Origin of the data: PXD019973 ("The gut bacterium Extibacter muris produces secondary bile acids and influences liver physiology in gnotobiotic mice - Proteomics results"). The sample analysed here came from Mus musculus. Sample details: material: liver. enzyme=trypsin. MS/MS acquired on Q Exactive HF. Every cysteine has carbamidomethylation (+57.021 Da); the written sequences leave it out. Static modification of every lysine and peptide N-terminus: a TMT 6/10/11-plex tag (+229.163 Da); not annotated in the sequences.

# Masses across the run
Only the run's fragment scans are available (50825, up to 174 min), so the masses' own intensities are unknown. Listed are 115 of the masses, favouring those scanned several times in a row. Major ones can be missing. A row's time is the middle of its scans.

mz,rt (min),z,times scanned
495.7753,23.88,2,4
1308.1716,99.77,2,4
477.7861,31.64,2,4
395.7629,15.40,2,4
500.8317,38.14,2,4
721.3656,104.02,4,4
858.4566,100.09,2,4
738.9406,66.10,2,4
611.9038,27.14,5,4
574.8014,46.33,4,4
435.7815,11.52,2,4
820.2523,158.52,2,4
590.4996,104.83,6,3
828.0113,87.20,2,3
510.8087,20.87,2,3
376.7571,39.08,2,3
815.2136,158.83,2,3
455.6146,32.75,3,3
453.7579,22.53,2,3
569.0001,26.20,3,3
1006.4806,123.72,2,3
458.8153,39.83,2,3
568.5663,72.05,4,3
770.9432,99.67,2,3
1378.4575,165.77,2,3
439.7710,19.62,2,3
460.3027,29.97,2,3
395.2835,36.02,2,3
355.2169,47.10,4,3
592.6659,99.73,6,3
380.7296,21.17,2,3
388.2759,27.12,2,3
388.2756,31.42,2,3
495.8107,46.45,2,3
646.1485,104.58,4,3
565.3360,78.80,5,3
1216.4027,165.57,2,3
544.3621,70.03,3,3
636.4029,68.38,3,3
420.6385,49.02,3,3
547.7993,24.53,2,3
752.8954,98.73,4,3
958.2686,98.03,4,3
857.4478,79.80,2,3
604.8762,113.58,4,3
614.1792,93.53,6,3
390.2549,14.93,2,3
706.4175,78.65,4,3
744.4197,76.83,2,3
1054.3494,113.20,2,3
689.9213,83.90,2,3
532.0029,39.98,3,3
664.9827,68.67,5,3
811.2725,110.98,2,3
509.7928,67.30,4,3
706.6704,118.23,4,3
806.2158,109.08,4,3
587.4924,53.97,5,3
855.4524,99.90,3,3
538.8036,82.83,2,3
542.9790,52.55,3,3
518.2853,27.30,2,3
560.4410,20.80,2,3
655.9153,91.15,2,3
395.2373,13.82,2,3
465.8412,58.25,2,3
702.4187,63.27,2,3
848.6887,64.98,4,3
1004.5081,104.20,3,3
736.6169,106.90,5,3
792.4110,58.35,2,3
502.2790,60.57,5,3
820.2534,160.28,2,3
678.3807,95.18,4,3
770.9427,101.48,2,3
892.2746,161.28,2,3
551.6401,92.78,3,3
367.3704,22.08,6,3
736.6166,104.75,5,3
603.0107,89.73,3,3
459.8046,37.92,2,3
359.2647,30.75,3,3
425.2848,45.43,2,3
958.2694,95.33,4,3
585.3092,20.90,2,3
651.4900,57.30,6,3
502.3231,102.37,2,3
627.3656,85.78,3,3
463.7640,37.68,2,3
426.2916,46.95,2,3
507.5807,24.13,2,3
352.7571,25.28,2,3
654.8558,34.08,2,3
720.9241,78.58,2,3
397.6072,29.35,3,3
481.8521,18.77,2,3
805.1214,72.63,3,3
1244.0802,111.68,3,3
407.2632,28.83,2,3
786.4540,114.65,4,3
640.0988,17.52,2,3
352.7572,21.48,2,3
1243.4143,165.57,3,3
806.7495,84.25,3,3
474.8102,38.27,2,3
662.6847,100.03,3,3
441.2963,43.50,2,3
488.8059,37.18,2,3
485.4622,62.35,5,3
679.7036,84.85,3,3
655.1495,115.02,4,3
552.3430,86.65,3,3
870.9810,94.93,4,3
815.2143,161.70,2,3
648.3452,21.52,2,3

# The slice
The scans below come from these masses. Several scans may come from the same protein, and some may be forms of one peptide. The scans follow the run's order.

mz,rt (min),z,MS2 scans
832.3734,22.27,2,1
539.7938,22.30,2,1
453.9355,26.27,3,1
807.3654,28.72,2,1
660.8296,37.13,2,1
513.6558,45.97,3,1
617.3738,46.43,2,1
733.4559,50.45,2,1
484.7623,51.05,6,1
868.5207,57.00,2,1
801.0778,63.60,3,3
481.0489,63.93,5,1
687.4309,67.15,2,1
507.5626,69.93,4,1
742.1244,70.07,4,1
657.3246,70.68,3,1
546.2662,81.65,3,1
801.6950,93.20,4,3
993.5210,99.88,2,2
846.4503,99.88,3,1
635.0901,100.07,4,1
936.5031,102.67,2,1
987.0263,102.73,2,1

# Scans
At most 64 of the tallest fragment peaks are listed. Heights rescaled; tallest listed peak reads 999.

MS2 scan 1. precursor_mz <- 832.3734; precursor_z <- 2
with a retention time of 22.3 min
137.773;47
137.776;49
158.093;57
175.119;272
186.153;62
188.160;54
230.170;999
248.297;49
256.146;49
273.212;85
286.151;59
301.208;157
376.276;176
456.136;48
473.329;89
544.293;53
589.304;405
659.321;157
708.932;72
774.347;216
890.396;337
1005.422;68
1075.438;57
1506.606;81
Identified fragments: 175.119 [y1 +R], 589.304 [y6], 890.396 [y9 +GED], 1005.422 [y10 +D], 301.208 [b1 +A], 544.293 [b4 +GGE], 659.321 [b5 +D], 774.347 [b6 +D], 1075.438 [b9 +GED], 158.093 [y1-NH3], 286.151 [y3-NH3], 273.212 [a1], 230.170 [tag ion]
Proposed peptide: AGGEDDGEDQSAGAR
Confidence: 0.90

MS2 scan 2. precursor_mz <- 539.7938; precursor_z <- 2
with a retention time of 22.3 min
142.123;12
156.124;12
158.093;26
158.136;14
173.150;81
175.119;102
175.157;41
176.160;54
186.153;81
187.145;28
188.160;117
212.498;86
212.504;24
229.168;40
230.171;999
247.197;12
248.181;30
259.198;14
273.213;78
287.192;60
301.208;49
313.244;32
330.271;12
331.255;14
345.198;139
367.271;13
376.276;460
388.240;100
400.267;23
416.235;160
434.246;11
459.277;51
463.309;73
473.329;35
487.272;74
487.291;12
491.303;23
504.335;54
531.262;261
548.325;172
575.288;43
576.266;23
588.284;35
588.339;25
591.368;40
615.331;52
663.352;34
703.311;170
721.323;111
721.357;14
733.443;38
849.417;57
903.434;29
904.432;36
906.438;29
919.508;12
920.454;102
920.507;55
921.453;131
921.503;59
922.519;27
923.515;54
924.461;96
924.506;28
Identified fragments: 175.119 [y1 +R], 548.325 [y4 +YIP], 663.352 [y5 +D], 416.235 [b2 +Q[Deamidated]G], 531.262 [b3 +D], 158.093 [y1-NH3], 388.240 [a2], 230.171 [tag ion]
Proposed peptide: Q[Deamidated]GDYIPR
Confidence: 0.75

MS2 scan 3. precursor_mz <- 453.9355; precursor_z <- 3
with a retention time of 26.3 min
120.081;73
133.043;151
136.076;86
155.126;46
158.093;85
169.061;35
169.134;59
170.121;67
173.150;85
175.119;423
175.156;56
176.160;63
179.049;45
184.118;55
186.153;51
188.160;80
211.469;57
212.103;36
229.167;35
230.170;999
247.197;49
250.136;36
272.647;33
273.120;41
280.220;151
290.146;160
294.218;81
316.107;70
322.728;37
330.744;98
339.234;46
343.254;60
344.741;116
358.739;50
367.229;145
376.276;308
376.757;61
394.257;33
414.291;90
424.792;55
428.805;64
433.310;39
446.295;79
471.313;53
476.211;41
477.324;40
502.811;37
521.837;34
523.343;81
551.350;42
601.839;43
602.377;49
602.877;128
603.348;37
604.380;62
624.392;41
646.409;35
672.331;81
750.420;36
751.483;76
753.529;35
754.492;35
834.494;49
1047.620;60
Identified fragments: 175.119 [y1 +R], 290.146 [y2 +D], 476.211 [y4 +GE], 672.331 [y6 +PV], 294.218 [b1++ +K], 344.741 [b2++ +T], 471.313 [b5++ +PVG], 158.093 [y1-NH3], 273.120 [y2-NH3], 230.170 [tag ion]
Proposed peptide: KTPVGEDR
Confidence: 0.90

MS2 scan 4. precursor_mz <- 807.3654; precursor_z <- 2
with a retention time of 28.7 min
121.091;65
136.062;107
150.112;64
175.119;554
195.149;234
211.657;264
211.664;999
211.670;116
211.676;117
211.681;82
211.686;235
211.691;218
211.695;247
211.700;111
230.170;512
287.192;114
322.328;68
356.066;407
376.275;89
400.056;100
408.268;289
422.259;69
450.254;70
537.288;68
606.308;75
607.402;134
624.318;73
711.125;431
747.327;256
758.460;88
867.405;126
Identified fragments: 175.119 [y1 +R], 747.327 [y6], 287.192 [b1 +G], 450.254 [b2 +Y], 537.288 [b3 +S], 624.318 [b4 +S], 867.405 [b6 +QD], 606.308 [b4-H2O], 422.259 [a2], 230.170 [tag ion]
Proposed peptide: GYSSQDAEEQDR
Confidence: 0.99

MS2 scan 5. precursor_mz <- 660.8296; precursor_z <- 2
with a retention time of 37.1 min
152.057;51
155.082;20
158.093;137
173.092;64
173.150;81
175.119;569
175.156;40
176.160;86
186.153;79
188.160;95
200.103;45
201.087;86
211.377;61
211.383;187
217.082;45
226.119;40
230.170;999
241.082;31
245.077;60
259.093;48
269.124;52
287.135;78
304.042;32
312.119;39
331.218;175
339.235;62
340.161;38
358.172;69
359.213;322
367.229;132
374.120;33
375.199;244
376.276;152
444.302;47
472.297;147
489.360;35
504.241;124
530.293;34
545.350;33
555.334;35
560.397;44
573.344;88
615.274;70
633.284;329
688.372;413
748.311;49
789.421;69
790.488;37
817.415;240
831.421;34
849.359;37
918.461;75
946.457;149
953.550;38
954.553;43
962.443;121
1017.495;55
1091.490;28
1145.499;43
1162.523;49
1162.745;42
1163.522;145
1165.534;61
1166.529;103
Identified fragments: 175.119 [y1 +R], 375.199 [y3 +AE], 504.241 [y4 +E], 633.284 [y5 +E], 748.311 [y6 +D], 849.359 [y7 +T], 962.443 [y8 +L], 359.213 [b1 +E], 472.297 [b2 +L], 573.344 [b3 +T], 688.372 [b4 +D], 817.415 [b5 +E], 946.457 [b6 +E], 1017.495 [b7 +A], 158.093 [y1-NH3], 287.135 [y2-NH3], 358.172 [y3-NH3], 615.274 [y5-H2O], 555.334 [b3-H2O], 331.218 [a1], 444.302 [a2], 545.350 [a3], 789.421 [a5], 918.461 [a6], 173.092 [int EA-CO], 201.087 [int EA], 217.082 [int TD], 241.082 [int EE-H2O], 245.077 [int DE], 259.093 [int EE], 374.120 [int DEE], 230.170 [tag ion]
Proposed peptide: ELTDEEAER
Confidence: 0.99
Likely interfering peptide: HYTEAIK/2 at m/z 660.39, with 376.276 [y1], 489.360 [y2], 530.293 [b2], 560.397 [y3], 790.488 [y5], 831.421 [b5], 953.550 [y6]

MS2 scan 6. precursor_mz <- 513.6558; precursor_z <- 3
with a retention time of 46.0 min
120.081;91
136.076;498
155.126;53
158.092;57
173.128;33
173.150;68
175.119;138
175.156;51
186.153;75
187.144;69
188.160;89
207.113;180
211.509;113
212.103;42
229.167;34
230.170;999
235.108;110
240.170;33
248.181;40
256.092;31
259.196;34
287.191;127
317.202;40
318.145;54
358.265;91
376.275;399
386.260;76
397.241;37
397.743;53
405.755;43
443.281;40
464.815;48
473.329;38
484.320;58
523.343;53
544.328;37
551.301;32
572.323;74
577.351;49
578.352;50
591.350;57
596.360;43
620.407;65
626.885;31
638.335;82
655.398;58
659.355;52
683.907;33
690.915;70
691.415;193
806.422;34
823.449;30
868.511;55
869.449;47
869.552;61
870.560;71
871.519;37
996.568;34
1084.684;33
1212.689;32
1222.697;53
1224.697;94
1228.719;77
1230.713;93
Identified fragments: 376.275 [y1 +K], 484.320 [y4++ +SFK], 577.351 [y6++ +GE], 626.885 [y7++ +V], 287.191 [b1 +G], 386.260 [b2 +V], 443.281 [b3 +G], 572.323 [b4 +E], 659.355 [b5 +S], 806.422 [b6 +F], 259.196 [a1], 358.265 [a2], 544.328 [a4], 120.081 [Imm-F], 230.170 [tag ion]
Proposed peptide: GVGESFKK
Confidence: 0.99

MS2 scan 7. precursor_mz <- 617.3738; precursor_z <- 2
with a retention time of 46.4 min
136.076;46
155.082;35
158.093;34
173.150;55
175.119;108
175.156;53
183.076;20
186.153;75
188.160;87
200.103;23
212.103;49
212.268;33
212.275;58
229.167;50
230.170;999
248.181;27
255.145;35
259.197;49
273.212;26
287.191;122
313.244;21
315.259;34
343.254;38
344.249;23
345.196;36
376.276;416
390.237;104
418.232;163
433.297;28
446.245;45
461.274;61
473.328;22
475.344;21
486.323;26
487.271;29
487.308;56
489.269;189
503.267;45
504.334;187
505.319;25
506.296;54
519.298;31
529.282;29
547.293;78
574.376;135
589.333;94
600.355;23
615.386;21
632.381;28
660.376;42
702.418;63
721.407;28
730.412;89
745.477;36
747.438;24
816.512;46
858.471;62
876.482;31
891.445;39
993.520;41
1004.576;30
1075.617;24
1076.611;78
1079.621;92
Identified fragments: 376.276 [y1 +K], 504.334 [y2 +Q], 745.477 [y4 +QI], 816.512 [y5 +A], 287.191 [b1 +G], 418.232 [b2 +M], 489.269 [b3 +A], 730.412 [b5 +QI], 858.471 [b6 +Q], 486.323 [y2-H2O], 487.308 [y2-NH3], 259.197 [a1], 390.237 [a2], 461.274 [a3], 702.418 [a5], 230.170 [tag ion]
Proposed peptide: GMAQIQK
Confidence: 0.95

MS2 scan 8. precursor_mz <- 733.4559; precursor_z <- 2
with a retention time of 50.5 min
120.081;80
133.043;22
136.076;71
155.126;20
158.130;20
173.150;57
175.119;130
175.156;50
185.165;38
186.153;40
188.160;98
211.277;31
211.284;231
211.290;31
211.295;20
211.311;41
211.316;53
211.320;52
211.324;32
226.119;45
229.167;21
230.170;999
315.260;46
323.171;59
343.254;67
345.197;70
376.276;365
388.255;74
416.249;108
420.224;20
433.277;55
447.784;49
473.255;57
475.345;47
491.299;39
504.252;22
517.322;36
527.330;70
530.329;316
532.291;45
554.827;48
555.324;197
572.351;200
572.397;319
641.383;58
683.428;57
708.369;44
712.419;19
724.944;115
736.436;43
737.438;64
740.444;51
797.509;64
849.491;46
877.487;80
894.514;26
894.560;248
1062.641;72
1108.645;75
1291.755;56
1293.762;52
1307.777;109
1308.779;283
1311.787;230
Identified fragments: 376.276 [y1 +K], 475.345 [y2 +V], 572.397 [y3 +P], 797.509 [y5 +PQ], 894.560 [y6 +P], 447.784 [y6++], 416.249 [b1 +W], 572.351 [b2 +R], 894.514 [b5 +PPQ], 683.428 [y4-NH3], 517.322 [y7-NH3++], 555.324 [b2-NH3], 877.487 [b5-NH3], 388.255 [a1], 724.944 [precursor-NH3++], 323.171 [int PPQ], 420.224 [int PPQP], 230.170 [tag ion]
Proposed peptide: WRPPQPVK
Confidence: 0.99

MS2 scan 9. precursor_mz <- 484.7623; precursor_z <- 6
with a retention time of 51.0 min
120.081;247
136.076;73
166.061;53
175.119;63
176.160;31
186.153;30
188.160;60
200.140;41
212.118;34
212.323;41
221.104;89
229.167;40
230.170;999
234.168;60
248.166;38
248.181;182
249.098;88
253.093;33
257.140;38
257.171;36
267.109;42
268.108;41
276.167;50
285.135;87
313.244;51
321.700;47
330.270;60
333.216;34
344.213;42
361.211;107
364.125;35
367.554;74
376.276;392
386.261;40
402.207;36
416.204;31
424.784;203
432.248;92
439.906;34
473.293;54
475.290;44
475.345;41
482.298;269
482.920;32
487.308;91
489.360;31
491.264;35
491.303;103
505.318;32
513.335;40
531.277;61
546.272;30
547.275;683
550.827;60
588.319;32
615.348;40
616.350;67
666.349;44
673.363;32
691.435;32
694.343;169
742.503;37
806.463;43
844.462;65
Identified fragments: 376.276 [y1 +K], 491.303 [y2 +D], 424.784 [y3++ +K], 482.298 [y4++ +D], 550.827 [y5++ +H], 367.554 [y5+++], 615.348 [y6++ +E], 361.211 [b1 +M], 432.248 [b2 +A], 547.275 [b3 +D], 694.343 [b4 +F], 416.204 [b5++ +H], 439.906 [b7+++ +KE], 482.920 [b8+++ +E], 473.293 [y2-H2O], 333.216 [a1], 666.349 [a4], 249.098 [int EH-H2O], 253.093 [int HD], 257.140 [int FH-CO], 267.109 [int EH], 285.135 [int FH], 487.308 [int KE], 588.319 [int DKD], 616.350 [int KEE], 120.081 [Imm-F], 230.170 [tag ion]
Proposed peptide: MADFHKEELDEHDKDK
Confidence: 0.99

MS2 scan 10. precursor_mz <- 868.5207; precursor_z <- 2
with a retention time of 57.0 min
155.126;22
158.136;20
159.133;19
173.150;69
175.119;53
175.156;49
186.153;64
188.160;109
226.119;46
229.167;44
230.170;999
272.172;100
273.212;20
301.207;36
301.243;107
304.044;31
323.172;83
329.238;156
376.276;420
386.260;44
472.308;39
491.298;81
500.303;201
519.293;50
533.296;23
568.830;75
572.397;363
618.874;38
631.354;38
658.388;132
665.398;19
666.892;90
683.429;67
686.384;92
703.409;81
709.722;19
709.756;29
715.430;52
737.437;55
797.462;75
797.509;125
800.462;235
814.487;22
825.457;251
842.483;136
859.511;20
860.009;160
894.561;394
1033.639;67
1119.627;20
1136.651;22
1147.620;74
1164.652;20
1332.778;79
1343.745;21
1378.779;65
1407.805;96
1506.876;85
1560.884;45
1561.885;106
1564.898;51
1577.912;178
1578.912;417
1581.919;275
Relative to scan 8, this peptide measures about 270.13 Da heavier. Recurring here: that scan's y1, y3, y5 and y6. Shifted by that mass: scan 8's b1 to 686.384 (b4 here), b2 to 842.483 (b5 here), b5 to 1164.652 (b8 here).
Identified fragments: 376.276 [y1 +K], 572.397 [y3 +PV], 797.509 [y5 +PQ], 894.561 [y6 +P], 618.874 [y8++ +WR], 1407.805 [y10 +GN], 329.238 [b1 +V], 386.260 [b2 +G], 500.303 [b3 +N], 686.384 [b4 +W], 842.483 [b5 +R], 1164.652 [b8 +PPQ], 631.354 [b9++ +P], 683.429 [y4-NH3], 1033.639 [y7-NH3], 825.457 [b5-NH3], 1147.620 [b8-NH3], 1343.745 [b10-NH3], 301.243 [a1], 472.308 [a3], 658.388 [a4], 814.487 [a5], 1136.651 [a8], 859.511 [precursor-H2O++], 860.009 [precursor-NH3++], 226.119 [int PQ], 323.172 [int PPQ], 519.293 [int PPQPV], 230.170 [tag ion]
Proposed peptide: VGNWRPPQPVK
Confidence: 0.99

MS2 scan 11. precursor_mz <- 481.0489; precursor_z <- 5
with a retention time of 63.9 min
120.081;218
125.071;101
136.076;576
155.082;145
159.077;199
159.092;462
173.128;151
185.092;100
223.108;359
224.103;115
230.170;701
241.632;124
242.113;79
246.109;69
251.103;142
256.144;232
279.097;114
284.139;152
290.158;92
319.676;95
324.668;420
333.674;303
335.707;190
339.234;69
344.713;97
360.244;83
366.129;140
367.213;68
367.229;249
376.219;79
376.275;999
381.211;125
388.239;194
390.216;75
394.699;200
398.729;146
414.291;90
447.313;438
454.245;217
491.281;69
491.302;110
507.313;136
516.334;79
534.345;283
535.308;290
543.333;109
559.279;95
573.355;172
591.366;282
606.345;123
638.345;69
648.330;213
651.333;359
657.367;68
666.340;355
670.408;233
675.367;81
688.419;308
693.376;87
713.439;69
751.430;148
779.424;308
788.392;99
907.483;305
Identified fragments: 376.275 [y1 +K], 447.313 [y2 +A], 534.345 [y3 +S], 591.366 [y4 +G], 688.419 [y5 +P], 344.713 [y5++], 367.229 [b1 +H], 241.632 [b2++ +D], 290.158 [b3++ +P], 666.340 [b4 +S], 333.674 [b4++], 779.424 [b5 +L], 390.216 [b5++], 907.483 [b6 +Q], 454.245 [b6++], 516.334 [y3-H2O], 573.355 [y4-H2O], 670.408 [y5-H2O], 335.707 [y5-H2O++], 648.330 [b4-H2O], 324.668 [b4-H2O++], 381.211 [b5-H2O++], 339.234 [a1], 638.345 [a4], 751.430 [a5], 155.082 [int PG], 159.077 [int SA], 185.092 [int PS], 223.108 [int SY-CO], 224.103 [int PGS-H2O], 242.113 [int PGS], 246.109 [int SAS], 251.103 [int SY], 256.144 [int PW-CO], 279.097 [int YD], 284.139 [int PW], 366.129 [int SYD], 136.076 [Imm-Y], 159.092 [Imm-W], 230.170 [tag ion]
Proposed peptide: HDPSLQPWSASYDPGSAK
Confidence: 0.99
Likely interfering peptide: GTFASLSELHCDK/4 at m/z 481.51, with 388.239 [b2], 491.302 [y2], 535.308 [b3], 606.345 [b4], 651.333 [y3], 693.376 [b5], 788.392 [y4]

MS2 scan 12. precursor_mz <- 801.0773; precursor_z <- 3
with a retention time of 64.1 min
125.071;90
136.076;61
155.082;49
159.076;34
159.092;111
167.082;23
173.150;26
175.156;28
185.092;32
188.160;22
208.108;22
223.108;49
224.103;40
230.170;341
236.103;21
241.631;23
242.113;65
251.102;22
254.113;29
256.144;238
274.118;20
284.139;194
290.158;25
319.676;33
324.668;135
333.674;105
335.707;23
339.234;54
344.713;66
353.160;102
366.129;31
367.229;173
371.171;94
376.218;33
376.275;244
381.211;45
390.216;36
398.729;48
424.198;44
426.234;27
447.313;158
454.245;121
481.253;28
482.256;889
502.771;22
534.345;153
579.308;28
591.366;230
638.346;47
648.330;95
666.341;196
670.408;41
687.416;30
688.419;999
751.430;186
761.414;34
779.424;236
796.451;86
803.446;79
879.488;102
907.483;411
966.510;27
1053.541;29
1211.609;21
The same neutral mass as scan 11, at another charge and at about the same time. Shared peaks include scan 11's b6, b6++, y1, y2, y3, y4, y5 and y5++.
Identified fragments: 376.275 [y1 +K], 447.313 [y2 +A], 534.345 [y3 +S], 591.366 [y4 +G], 688.419 [y5 +P], 344.713 [y5++], 803.446 [y6 +D], 966.510 [y7 +Y], 1053.541 [y8 +S], 1211.609 [y10 +SA], 367.229 [b1 +H], 482.256 [b2 +D], 241.631 [b2++], 579.308 [b3 +P], 290.158 [b3++], 666.341 [b4 +S], 333.674 [b4++], 779.424 [b5 +L], 390.216 [b5++], 907.483 [b6 +Q], 454.245 [b6++], 502.771 [b7++ +P], 670.408 [y5-H2O], 335.707 [y5-H2O++], 648.330 [b4-H2O], 324.668 [b4-H2O++], 761.414 [b5-H2O], 381.211 [b5-H2O++], 339.234 [a1], 638.346 [a4], 751.430 [a5], 879.488 [a6], 155.082 [int PG], 159.076 [int SA], 167.082 [int PS-H2O], 185.092 [int PS], 223.108 [int SY-CO], 224.103 [int PGS-H2O], 242.113 [int PGS], 251.102 [int SY], 256.144 [int PW-CO], 274.118 [int WS], 284.139 [int PW], 353.160 [int PWS-H2O], 366.129 [int SYD], 371.171 [int PWS], 426.234 [int PSLQ], 136.076 [Imm-Y], 159.092 [Imm-W], 230.170 [tag ion]
Proposed peptide: HDPSLQPWSASYDPGSAK
Confidence: 0.99

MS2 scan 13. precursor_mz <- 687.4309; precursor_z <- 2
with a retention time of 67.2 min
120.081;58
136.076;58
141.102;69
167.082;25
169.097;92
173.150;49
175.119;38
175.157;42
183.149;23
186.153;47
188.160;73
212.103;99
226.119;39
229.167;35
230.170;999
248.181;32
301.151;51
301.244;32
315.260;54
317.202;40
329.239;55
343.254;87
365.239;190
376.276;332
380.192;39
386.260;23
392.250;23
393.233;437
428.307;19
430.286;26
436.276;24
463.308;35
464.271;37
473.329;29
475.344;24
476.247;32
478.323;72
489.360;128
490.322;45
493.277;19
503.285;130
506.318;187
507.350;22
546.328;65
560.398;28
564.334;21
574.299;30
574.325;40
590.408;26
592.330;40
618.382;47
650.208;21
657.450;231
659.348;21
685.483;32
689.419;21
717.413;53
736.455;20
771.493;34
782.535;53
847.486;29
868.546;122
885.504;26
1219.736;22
Identified fragments: 376.276 [y1 +K], 489.360 [y2 +L], 560.398 [y3 +A], 657.450 [y4 +P], 771.493 [y5 +N], 868.546 [y6 +P], 393.233 [b1 +Y], 506.318 [b2 +L], 717.413 [b4 +PN], 885.504 [b6 +PA], 365.239 [a1], 478.323 [a2], 689.419 [a4], 380.192 [int PNPA], 493.277 [int PNPAL], 136.076 [Imm-Y], 230.170 [tag ion]
Proposed peptide: YLPNPALK
Confidence: 0.99

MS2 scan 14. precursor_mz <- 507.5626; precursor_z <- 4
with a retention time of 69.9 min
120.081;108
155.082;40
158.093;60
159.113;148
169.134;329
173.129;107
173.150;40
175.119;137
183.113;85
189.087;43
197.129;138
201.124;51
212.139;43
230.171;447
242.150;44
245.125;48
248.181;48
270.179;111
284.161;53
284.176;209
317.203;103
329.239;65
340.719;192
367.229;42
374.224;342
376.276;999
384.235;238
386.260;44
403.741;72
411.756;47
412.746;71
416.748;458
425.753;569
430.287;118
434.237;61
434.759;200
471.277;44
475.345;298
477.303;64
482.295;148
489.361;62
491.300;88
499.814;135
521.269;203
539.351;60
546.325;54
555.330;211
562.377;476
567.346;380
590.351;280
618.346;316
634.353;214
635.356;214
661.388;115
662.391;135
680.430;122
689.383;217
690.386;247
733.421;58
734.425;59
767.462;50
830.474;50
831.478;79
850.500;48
Identified fragments: 376.276 [y1 +K], 475.345 [y2 +V], 562.377 [y3 +S], 329.239 [b1 +V], 430.287 [b2 +T], 567.346 [b3 +H], 284.176 [b3++], 680.430 [b4 +L], 340.719 [b4++], 767.462 [b5 +S], 384.235 [b5++], 434.759 [b6++ +T], 491.300 [b7++ +L], 555.330 [b8++ +Q], 850.500 [b6-H2O], 425.753 [b6-H2O++], 482.295 [b7-H2O++], 546.325 [b8-H2O++], 539.351 [a3], 173.129 [int LS-CO], 183.113 [int LS-H2O], 189.087 [int ST], 201.124 [int LS], 242.150 [int LQ], 230.171 [tag ion]
Proposed peptide: VTHLSTLQVGSLSVK
Confidence: 0.99

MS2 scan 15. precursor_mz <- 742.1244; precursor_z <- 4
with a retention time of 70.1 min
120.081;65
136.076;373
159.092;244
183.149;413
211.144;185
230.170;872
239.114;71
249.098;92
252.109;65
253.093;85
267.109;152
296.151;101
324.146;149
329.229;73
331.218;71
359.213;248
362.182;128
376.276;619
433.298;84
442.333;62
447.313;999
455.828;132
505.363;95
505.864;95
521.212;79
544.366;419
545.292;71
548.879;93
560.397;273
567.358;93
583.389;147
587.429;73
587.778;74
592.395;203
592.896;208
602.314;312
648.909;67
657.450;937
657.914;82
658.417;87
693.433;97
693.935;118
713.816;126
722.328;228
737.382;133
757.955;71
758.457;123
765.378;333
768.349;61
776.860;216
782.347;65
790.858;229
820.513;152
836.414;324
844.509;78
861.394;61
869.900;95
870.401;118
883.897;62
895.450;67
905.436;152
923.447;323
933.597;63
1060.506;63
Identified fragments: 376.276 [y1 +K], 447.313 [y2 +A], 560.397 [y3 +I], 657.450 [y4 +P], 329.229 [y4++], 820.513 [y5 +Y], 933.597 [y6 +L], 359.213 [b1 +E], 545.292 [b2 +W], 602.314 [b3 +G], 765.378 [b4 +Y], 836.414 [b5 +A], 923.447 [b6 +S], 1060.506 [b7 +H], 587.778 [b8++ +N], 722.328 [b11++ +GPD], 790.858 [b12++ +H], 883.897 [b13++ +W], 905.436 [b6-H2O], 713.816 [b11-NH3++], 782.347 [b12-NH3++], 331.218 [a1], 737.382 [a4], 895.450 [a6], 183.149 [int PI-CO], 211.144 [int PI], 239.114 [int HE-CO], 249.098 [int HE-H2O], 252.109 [int HN], 253.093 [int DH], 267.109 [int HE], 296.151 [int HW-CO], 324.146 [int HW], 136.076 [Imm-Y], 159.092 [Imm-W], 230.170 [tag ion]
Proposed peptide: EWGYASHNGPDHWHELYPIAK
Confidence: 0.99

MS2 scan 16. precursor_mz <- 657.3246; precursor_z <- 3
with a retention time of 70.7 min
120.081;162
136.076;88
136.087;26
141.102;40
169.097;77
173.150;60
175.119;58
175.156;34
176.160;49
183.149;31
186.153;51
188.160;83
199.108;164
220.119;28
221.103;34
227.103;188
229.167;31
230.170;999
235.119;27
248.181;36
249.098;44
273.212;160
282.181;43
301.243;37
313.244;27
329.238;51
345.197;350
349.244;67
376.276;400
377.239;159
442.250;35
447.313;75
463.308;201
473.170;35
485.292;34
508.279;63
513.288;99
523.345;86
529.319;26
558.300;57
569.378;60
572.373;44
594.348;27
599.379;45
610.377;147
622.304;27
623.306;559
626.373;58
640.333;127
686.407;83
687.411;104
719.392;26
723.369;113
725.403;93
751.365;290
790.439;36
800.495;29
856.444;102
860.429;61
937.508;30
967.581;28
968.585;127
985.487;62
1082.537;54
Identified fragments: 376.276 [y1 +K], 463.308 [y2 +S], 610.377 [y3 +F], 725.403 [y4 +D], 856.444 [y5 +M], 1082.537 [y7 +PE], 377.239 [b1 +F], 508.279 [b2 +M], 623.306 [b3 +D], 751.365 [b4 +Q], 349.244 [a1], 723.369 [a4], 985.487 [precursor++], 473.170 [int PEMD], 120.081 [Imm-F], 230.170 [tag ion]
Proposed peptide: FMDQHPEMDFSK
Confidence: 0.99

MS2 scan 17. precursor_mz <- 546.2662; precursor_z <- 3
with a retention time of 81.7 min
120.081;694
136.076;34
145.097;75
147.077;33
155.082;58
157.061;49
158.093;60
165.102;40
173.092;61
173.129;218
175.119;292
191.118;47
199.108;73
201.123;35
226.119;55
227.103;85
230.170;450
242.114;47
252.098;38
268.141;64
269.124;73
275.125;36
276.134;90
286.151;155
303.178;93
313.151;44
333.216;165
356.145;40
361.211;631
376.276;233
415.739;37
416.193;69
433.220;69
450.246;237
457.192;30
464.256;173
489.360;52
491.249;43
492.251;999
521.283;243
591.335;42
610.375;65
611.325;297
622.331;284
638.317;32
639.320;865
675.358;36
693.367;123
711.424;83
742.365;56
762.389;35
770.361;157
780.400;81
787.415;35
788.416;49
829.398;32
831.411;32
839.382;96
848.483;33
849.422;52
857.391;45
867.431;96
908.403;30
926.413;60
Identified fragments: 175.119 [y1 +R], 303.178 [y2 +Q], 450.246 [y3 +F], 521.283 [y4 +A], 622.331 [y5 +T], 693.367 [y6 +A], 780.400 [y7 +S], 867.431 [y8 +S], 361.211 [b1 +M], 492.251 [b2 +M], 639.320 [b3 +F], 770.361 [b4 +M], 857.391 [b5 +S], 158.093 [y1-NH3], 286.151 [y2-NH3], 433.220 [y3-NH3], 675.358 [y6-H2O], 762.389 [y7-H2O], 849.422 [y8-H2O], 839.382 [b5-H2O], 926.413 [b6-H2O], 333.216 [a1], 464.256 [a2], 611.325 [a3], 742.365 [a4], 829.398 [a5], 145.097 [int AT-CO], 155.082 [int AT-H2O], 173.092 [int AT], 276.134 [int FQ], 120.081 [Imm-F], 230.170 [tag ion]
Proposed peptide: MMFMSSATAFQR
Confidence: 0.99

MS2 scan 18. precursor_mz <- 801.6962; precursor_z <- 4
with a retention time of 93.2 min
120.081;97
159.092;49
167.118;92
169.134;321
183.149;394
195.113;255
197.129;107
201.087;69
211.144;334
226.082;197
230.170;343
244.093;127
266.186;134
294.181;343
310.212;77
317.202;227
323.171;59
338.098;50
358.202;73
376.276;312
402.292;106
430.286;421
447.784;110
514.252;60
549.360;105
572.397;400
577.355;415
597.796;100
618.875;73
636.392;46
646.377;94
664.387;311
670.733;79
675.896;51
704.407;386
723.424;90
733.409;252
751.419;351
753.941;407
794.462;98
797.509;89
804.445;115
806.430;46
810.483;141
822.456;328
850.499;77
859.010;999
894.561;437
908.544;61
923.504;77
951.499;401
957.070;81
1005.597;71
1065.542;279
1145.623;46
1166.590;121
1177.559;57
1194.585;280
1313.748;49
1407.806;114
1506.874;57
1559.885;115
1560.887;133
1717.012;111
Compared with scan 10, this peptide measures about 1467.73 Da heavier. Recurring here: that scan's y1, y3, y5, y6, y8++ and y10.
Identified fragments: 376.276 [y1 +K], 572.397 [y3 +PV], 797.509 [y5 +PQ], 894.561 [y6 +P], 447.784 [y6++], 618.875 [y8++ +WR], 675.896 [y9++ +N], 1407.806 [y10 +G], 704.407 [y10++], 1506.874 [y11 +V], 753.941 [y11++], 810.483 [y12++ +L], 1717.012 [y13 +P], 859.010 [y13++], 908.544 [y14++ +V], 957.070 [y15++ +P], 1005.597 [y16++ +P], 670.733 [y16+++], 317.202 [b1 +S], 430.286 [b2 +L], 577.355 [b3 +F], 664.387 [b4 +S], 751.419 [b5 +S], 822.456 [b6 +A], 951.499 [b7 +E], 1065.542 [b8 +N], 1194.585 [b9 +E], 850.499 [y13-NH3++], 646.377 [b4-H2O], 733.409 [b5-H2O], 804.445 [b6-H2O], 1177.559 [b9-NH3], 402.292 [a2], 549.360 [a3], 636.392 [a4], 723.424 [a5], 794.462 [a6], 923.504 [a7], 1166.590 [a9], 167.118 [int PP-CO], 169.134 [int PV-CO], 183.149 [int PL-CO], 195.113 [int PP], 197.129 [int PV], 201.087 [int AE], 211.144 [int PL], 226.082 [int EN-H2O], 244.093 [int EN], 294.181 [int PPV], 310.212 [int VPL], 323.171 [int PPQ], 514.252 [int GNWR], 120.081 [Imm-F], 159.092 [Imm-W], 230.170 [tag ion]
Proposed peptide: SLFSSAENEPPVPLVGNWRPPQPVK
Confidence: 0.99

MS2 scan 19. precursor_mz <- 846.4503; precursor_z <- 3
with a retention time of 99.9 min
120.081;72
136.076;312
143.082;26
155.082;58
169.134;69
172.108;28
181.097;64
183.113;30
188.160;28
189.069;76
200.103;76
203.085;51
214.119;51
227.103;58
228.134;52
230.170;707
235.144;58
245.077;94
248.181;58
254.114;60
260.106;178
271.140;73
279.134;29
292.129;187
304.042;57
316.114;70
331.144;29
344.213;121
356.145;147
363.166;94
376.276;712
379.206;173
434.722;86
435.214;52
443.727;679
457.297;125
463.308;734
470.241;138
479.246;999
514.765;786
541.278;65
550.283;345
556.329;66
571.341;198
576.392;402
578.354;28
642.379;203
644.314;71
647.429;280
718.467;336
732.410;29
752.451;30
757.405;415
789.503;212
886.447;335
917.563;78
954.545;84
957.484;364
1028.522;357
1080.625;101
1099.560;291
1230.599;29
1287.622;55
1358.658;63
Identified fragments: 376.276 [y1 +K], 463.308 [y2 +S], 576.392 [y3 +L], 647.429 [y4 +A], 718.467 [y5 +A], 789.503 [y6 +A], 917.563 [y7 +Q], 1080.625 [y8 +Y], 344.213 [b1 +N], 457.297 [b2 +I], 571.341 [b3 +N], 642.379 [b4 +A], 757.405 [b5 +D], 886.447 [b6 +E], 957.484 [b7 +A], 1028.522 [b8 +A], 1099.560 [b9 +A], 1230.599 [b10 +M], 1287.622 [b11 +G], 1358.658 [b12 +A], 143.082 [int AA], 172.108 [int QA-CO], 189.069 [int MG], 200.103 [int QA], 203.085 [int AM], 214.119 [int AAA], 228.134 [int IN], 245.077 [int DE], 260.106 [int AMG], 271.140 [int QAA], 292.129 [int YQ], 316.114 [int ADE], 331.144 [int AAMG], 363.166 [int YQA], 136.076 [Imm-Y], 230.170 [tag ion]
Proposed peptide: NINADEAAAMGAVYQAAALSK
Confidence: 0.99

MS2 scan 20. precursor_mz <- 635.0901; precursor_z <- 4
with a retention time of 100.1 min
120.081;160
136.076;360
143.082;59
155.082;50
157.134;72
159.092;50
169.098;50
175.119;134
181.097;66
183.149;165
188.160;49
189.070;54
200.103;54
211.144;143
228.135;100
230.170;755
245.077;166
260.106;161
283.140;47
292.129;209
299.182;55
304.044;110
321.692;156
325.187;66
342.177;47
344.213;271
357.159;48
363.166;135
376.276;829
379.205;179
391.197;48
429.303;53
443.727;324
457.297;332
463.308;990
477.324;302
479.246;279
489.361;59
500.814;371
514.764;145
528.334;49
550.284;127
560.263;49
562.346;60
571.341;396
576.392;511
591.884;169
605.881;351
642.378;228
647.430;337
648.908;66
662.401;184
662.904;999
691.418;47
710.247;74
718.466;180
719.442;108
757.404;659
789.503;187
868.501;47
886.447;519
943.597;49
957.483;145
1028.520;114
Same neutral mass as scan 19, at another charge and at about the same time. The peaks in common include scan 19's b7, b8, y1, y2, y3, y4, y5 and y6.
Identified fragments: 376.276 [y1 +K], 463.308 [y2 +S], 576.392 [y3 +L], 647.430 [y4 +A], 718.466 [y5 +A], 789.503 [y6 +A], 344.213 [b1 +N], 457.297 [b2 +I], 571.341 [b3 +N], 642.378 [b4 +A], 757.404 [b5 +D], 886.447 [b6 +E], 957.483 [b7 +A], 1028.520 [b8 +A], 429.303 [a2], 143.082 [int AA], 189.070 [int MG], 200.103 [int QA], 228.135 [int IN], 245.077 [int DE], 260.106 [int AMG], 292.129 [int YQ], 342.177 [int QAAA], 363.166 [int YQA], 391.197 [int VYQ], 136.076 [Imm-Y], 230.170 [tag ion]
Proposed peptide: NINADEAAAMGAVYQAAALSK
Confidence: 0.99

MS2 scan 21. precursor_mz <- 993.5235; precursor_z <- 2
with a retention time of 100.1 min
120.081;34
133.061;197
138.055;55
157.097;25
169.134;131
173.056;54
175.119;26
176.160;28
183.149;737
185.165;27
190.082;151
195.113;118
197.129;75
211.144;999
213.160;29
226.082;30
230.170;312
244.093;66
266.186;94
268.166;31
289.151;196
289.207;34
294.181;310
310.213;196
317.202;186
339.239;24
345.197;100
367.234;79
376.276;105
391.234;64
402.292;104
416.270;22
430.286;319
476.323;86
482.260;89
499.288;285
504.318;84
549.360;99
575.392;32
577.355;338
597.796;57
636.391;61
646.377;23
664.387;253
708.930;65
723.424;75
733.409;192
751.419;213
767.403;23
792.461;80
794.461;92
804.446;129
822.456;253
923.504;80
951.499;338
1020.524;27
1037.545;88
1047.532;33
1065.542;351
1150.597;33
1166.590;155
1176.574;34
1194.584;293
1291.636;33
Compared with scan 18, the neutral mass is about 1217.72 Da lighter. Recurring here: scan 18's b2, b3, b4, b5, b6, b7, b8 and b9. Moved by the same mass: that scan's y10 to 190.082 (y2 here), y11 to 289.151 (y3 here), y13 to 499.288 (y5 here).
Identified fragments: 133.061 [y1 +N], 190.082 [y2 +G], 289.151 [y3 +V], 499.288 [y5 +PL], 792.461 [y8 +PPV], 317.202 [b1 +S], 430.286 [b2 +L], 577.355 [b3 +F], 664.387 [b4 +S], 751.419 [b5 +S], 822.456 [b6 +A], 951.499 [b7 +E], 1065.542 [b8 +N], 1194.584 [b9 +E], 1291.636 [b10 +P], 173.056 [y2-NH3], 482.260 [y5-NH3], 646.377 [b4-H2O], 733.409 [b5-H2O], 804.446 [b6-H2O], 1047.532 [b8-H2O], 1176.574 [b9-H2O], 289.207 [a1], 402.292 [a2], 549.360 [a3], 636.391 [a4], 723.424 [a5], 794.461 [a6], 923.504 [a7], 1037.545 [a8], 1166.590 [a9], 157.097 [int VG], 169.134 [int PV-CO], 183.149 [int PL-CO], 185.165 [int LV-CO], 195.113 [int PP], 197.129 [int PV], 211.144 [int PL], 213.160 [int LV], 226.082 [int EN-H2O], 244.093 [int EN], 294.181 [int PPV], 310.213 [int VPL], 367.234 [int PLVG], 391.234 [int PPVP], 504.318 [int PPVPL], 120.081 [Imm-F], 230.170 [tag ion]
Proposed peptide: SLFSSAENEPPVPLVGN
Confidence: 0.99

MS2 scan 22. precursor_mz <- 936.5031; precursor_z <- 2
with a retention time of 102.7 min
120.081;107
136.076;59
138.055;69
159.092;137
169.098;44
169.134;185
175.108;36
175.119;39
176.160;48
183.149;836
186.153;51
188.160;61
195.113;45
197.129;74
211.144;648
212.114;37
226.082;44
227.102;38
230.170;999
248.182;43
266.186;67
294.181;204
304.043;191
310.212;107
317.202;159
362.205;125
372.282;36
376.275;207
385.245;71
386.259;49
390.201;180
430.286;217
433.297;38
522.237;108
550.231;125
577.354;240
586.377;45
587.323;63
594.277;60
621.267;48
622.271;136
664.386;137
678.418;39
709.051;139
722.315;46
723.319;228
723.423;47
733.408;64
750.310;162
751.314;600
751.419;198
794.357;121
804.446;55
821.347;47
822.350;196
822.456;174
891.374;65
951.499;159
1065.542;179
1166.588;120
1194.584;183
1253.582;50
Compared with scan 21, this peptide measures about 114.04 Da lighter. The peaks in common include that scan's b2, b3, b4, b5, b6, b7, b8 and b9. Shifted by that mass: scan 21's y3 to 175.108 (y2 here), y5 to 385.245 (y4 here), y8 to 678.418 (y7 here).
Identified fragments: 175.108 [y2 +VG], 385.245 [y4 +PL], 678.418 [y7 +PPV], 317.202 [b1 +S], 430.286 [b2 +L], 577.354 [b3 +F], 664.386 [b4 +S], 751.419 [b5 +S], 822.456 [b6 +A], 951.499 [b7 +E], 1065.542 [b8 +N], 1194.584 [b9 +E], 733.408 [b5-H2O], 804.446 [b6-H2O], 723.423 [a5], 1166.588 [a9], 294.181 [int PPV], 310.212 [int VPL], 120.081 [Imm-F], 230.170 [tag ion]
Proposed peptide: SLFSSAENEPPVPLVG
Confidence: 0.99

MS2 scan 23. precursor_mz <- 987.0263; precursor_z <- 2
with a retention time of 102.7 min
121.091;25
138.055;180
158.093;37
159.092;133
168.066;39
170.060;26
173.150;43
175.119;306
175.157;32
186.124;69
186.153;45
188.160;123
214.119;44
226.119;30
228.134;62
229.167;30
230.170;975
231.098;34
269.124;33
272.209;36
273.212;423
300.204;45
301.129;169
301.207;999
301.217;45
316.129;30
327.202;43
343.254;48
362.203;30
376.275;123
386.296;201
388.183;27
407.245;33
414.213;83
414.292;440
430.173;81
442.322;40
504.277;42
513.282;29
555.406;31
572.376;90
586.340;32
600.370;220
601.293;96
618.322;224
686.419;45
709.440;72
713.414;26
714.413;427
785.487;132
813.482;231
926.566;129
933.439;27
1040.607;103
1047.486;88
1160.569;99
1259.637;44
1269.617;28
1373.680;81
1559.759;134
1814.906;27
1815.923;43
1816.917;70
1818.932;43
Identified fragments: 175.119 [y1 +R], 504.277 [y4 +VTE], 618.322 [y5 +N], 933.439 [y7 +WE], 1047.486 [y8 +N], 1160.569 [y9 +I], 1259.637 [y10 +V], 1373.680 [y11 +N], 1559.759 [y12 +W], 301.207 [b1 +A], 414.292 [b2 +I], 600.370 [b3 +W], 714.413 [b4 +N], 813.482 [b5 +V], 926.566 [b6 +I], 1040.607 [b7 +N], 158.093 [y1-NH3], 388.183 [y3-NH3], 601.293 [y5-NH3], 273.212 [a1], 386.296 [a2], 572.376 [a3], 686.419 [a4], 785.487 [a5], 186.124 [int NV-CO], 214.119 [int NV], 228.134 [int IN], 231.098 [int TE], 301.129 [int WN], 316.129 [int WE], 327.202 [int NVI], 414.213 [int IWN], 430.173 [int NWE], 513.282 [int IWNV], 159.092 [Imm-W], 230.170 [tag ion]
Proposed peptide: AIWNVINWENVTER
Confidence: 0.99

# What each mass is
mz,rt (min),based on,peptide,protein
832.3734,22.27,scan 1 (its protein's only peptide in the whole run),AGGEDDGEDQSAGAR,Znf787 (rests on one peptide)
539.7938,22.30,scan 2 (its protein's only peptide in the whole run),Q[Deamidated]GDYIPR (uncertain),"Acad10, if the peptide is right (rests on one peptide)"
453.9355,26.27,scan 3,KTPVGEDR,Tnks1bp1
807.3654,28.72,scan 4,GYSSQDAEEQDR,Tnks1bp1
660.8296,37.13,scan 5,ELTDEEAER,Nudc
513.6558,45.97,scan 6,GVGESFKK,Hyou1
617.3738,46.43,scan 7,GMAQIQK,Dhdh
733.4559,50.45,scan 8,WRPPQPVK,Ca3
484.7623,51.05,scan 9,MADFHKEELDEHDKDK,Thrap3
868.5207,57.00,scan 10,VGNWRPPQPVK,Ca3
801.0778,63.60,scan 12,HDPSLQPWSASYDPGSAK,Ca3
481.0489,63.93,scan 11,HDPSLQPWSASYDPGSAK,Ca3
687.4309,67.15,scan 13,YLPNPALK,Cyp1a2
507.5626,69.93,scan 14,VTHLSTLQVGSLSVK,Hagh
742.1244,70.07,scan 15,EWGYASHNGPDHWHELYPIAK,Ca3
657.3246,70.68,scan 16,FMDQHPEMDFSK,Nudc
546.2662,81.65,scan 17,MMFMSSATAFQR,Mgst1
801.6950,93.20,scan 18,SLFSSAENEPPVPLVGNWRPPQPVK,Ca3
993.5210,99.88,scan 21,SLFSSAENEPPVPLVGN,Ca3
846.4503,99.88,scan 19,NINADEAAAMGAVYQAAALSK,Hyou1
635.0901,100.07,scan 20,NINADEAAAMGAVYQAAALSK,Hyou1
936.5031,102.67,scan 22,SLFSSAENEPPVPLVG,Ca3
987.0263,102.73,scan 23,AIWNVINWENVTER,Sod2

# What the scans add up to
- Scans 3 and 4: 2 peptides of 182 kDa tankyrase-1-binding protein (Tnks1bp1, P58871). These scans cover residues 909-920 and 994-1001 of its 1720 residues.
- Scans 5 and 16: 2 peptides of Nuclear migration protein nudC (Nudc, O35685). These scans cover residues 106-114 and 317-328 of its 332 residues.
- Scans 6, 19 and 20: 2 peptides of Hypoxia up-regulated protein 1 (Hyou1, Q9JKR6). These scans cover residues 408-428 and 523-530 of its 999 residues.
- Scans 8, 10, 11, 12, 15, 18, 21 and 22: 7 peptides of Carbonic anhydrase 3 (Ca3, P16015). These scans cover residues 4-24, 40-57 and 227-251 of its 260 residues.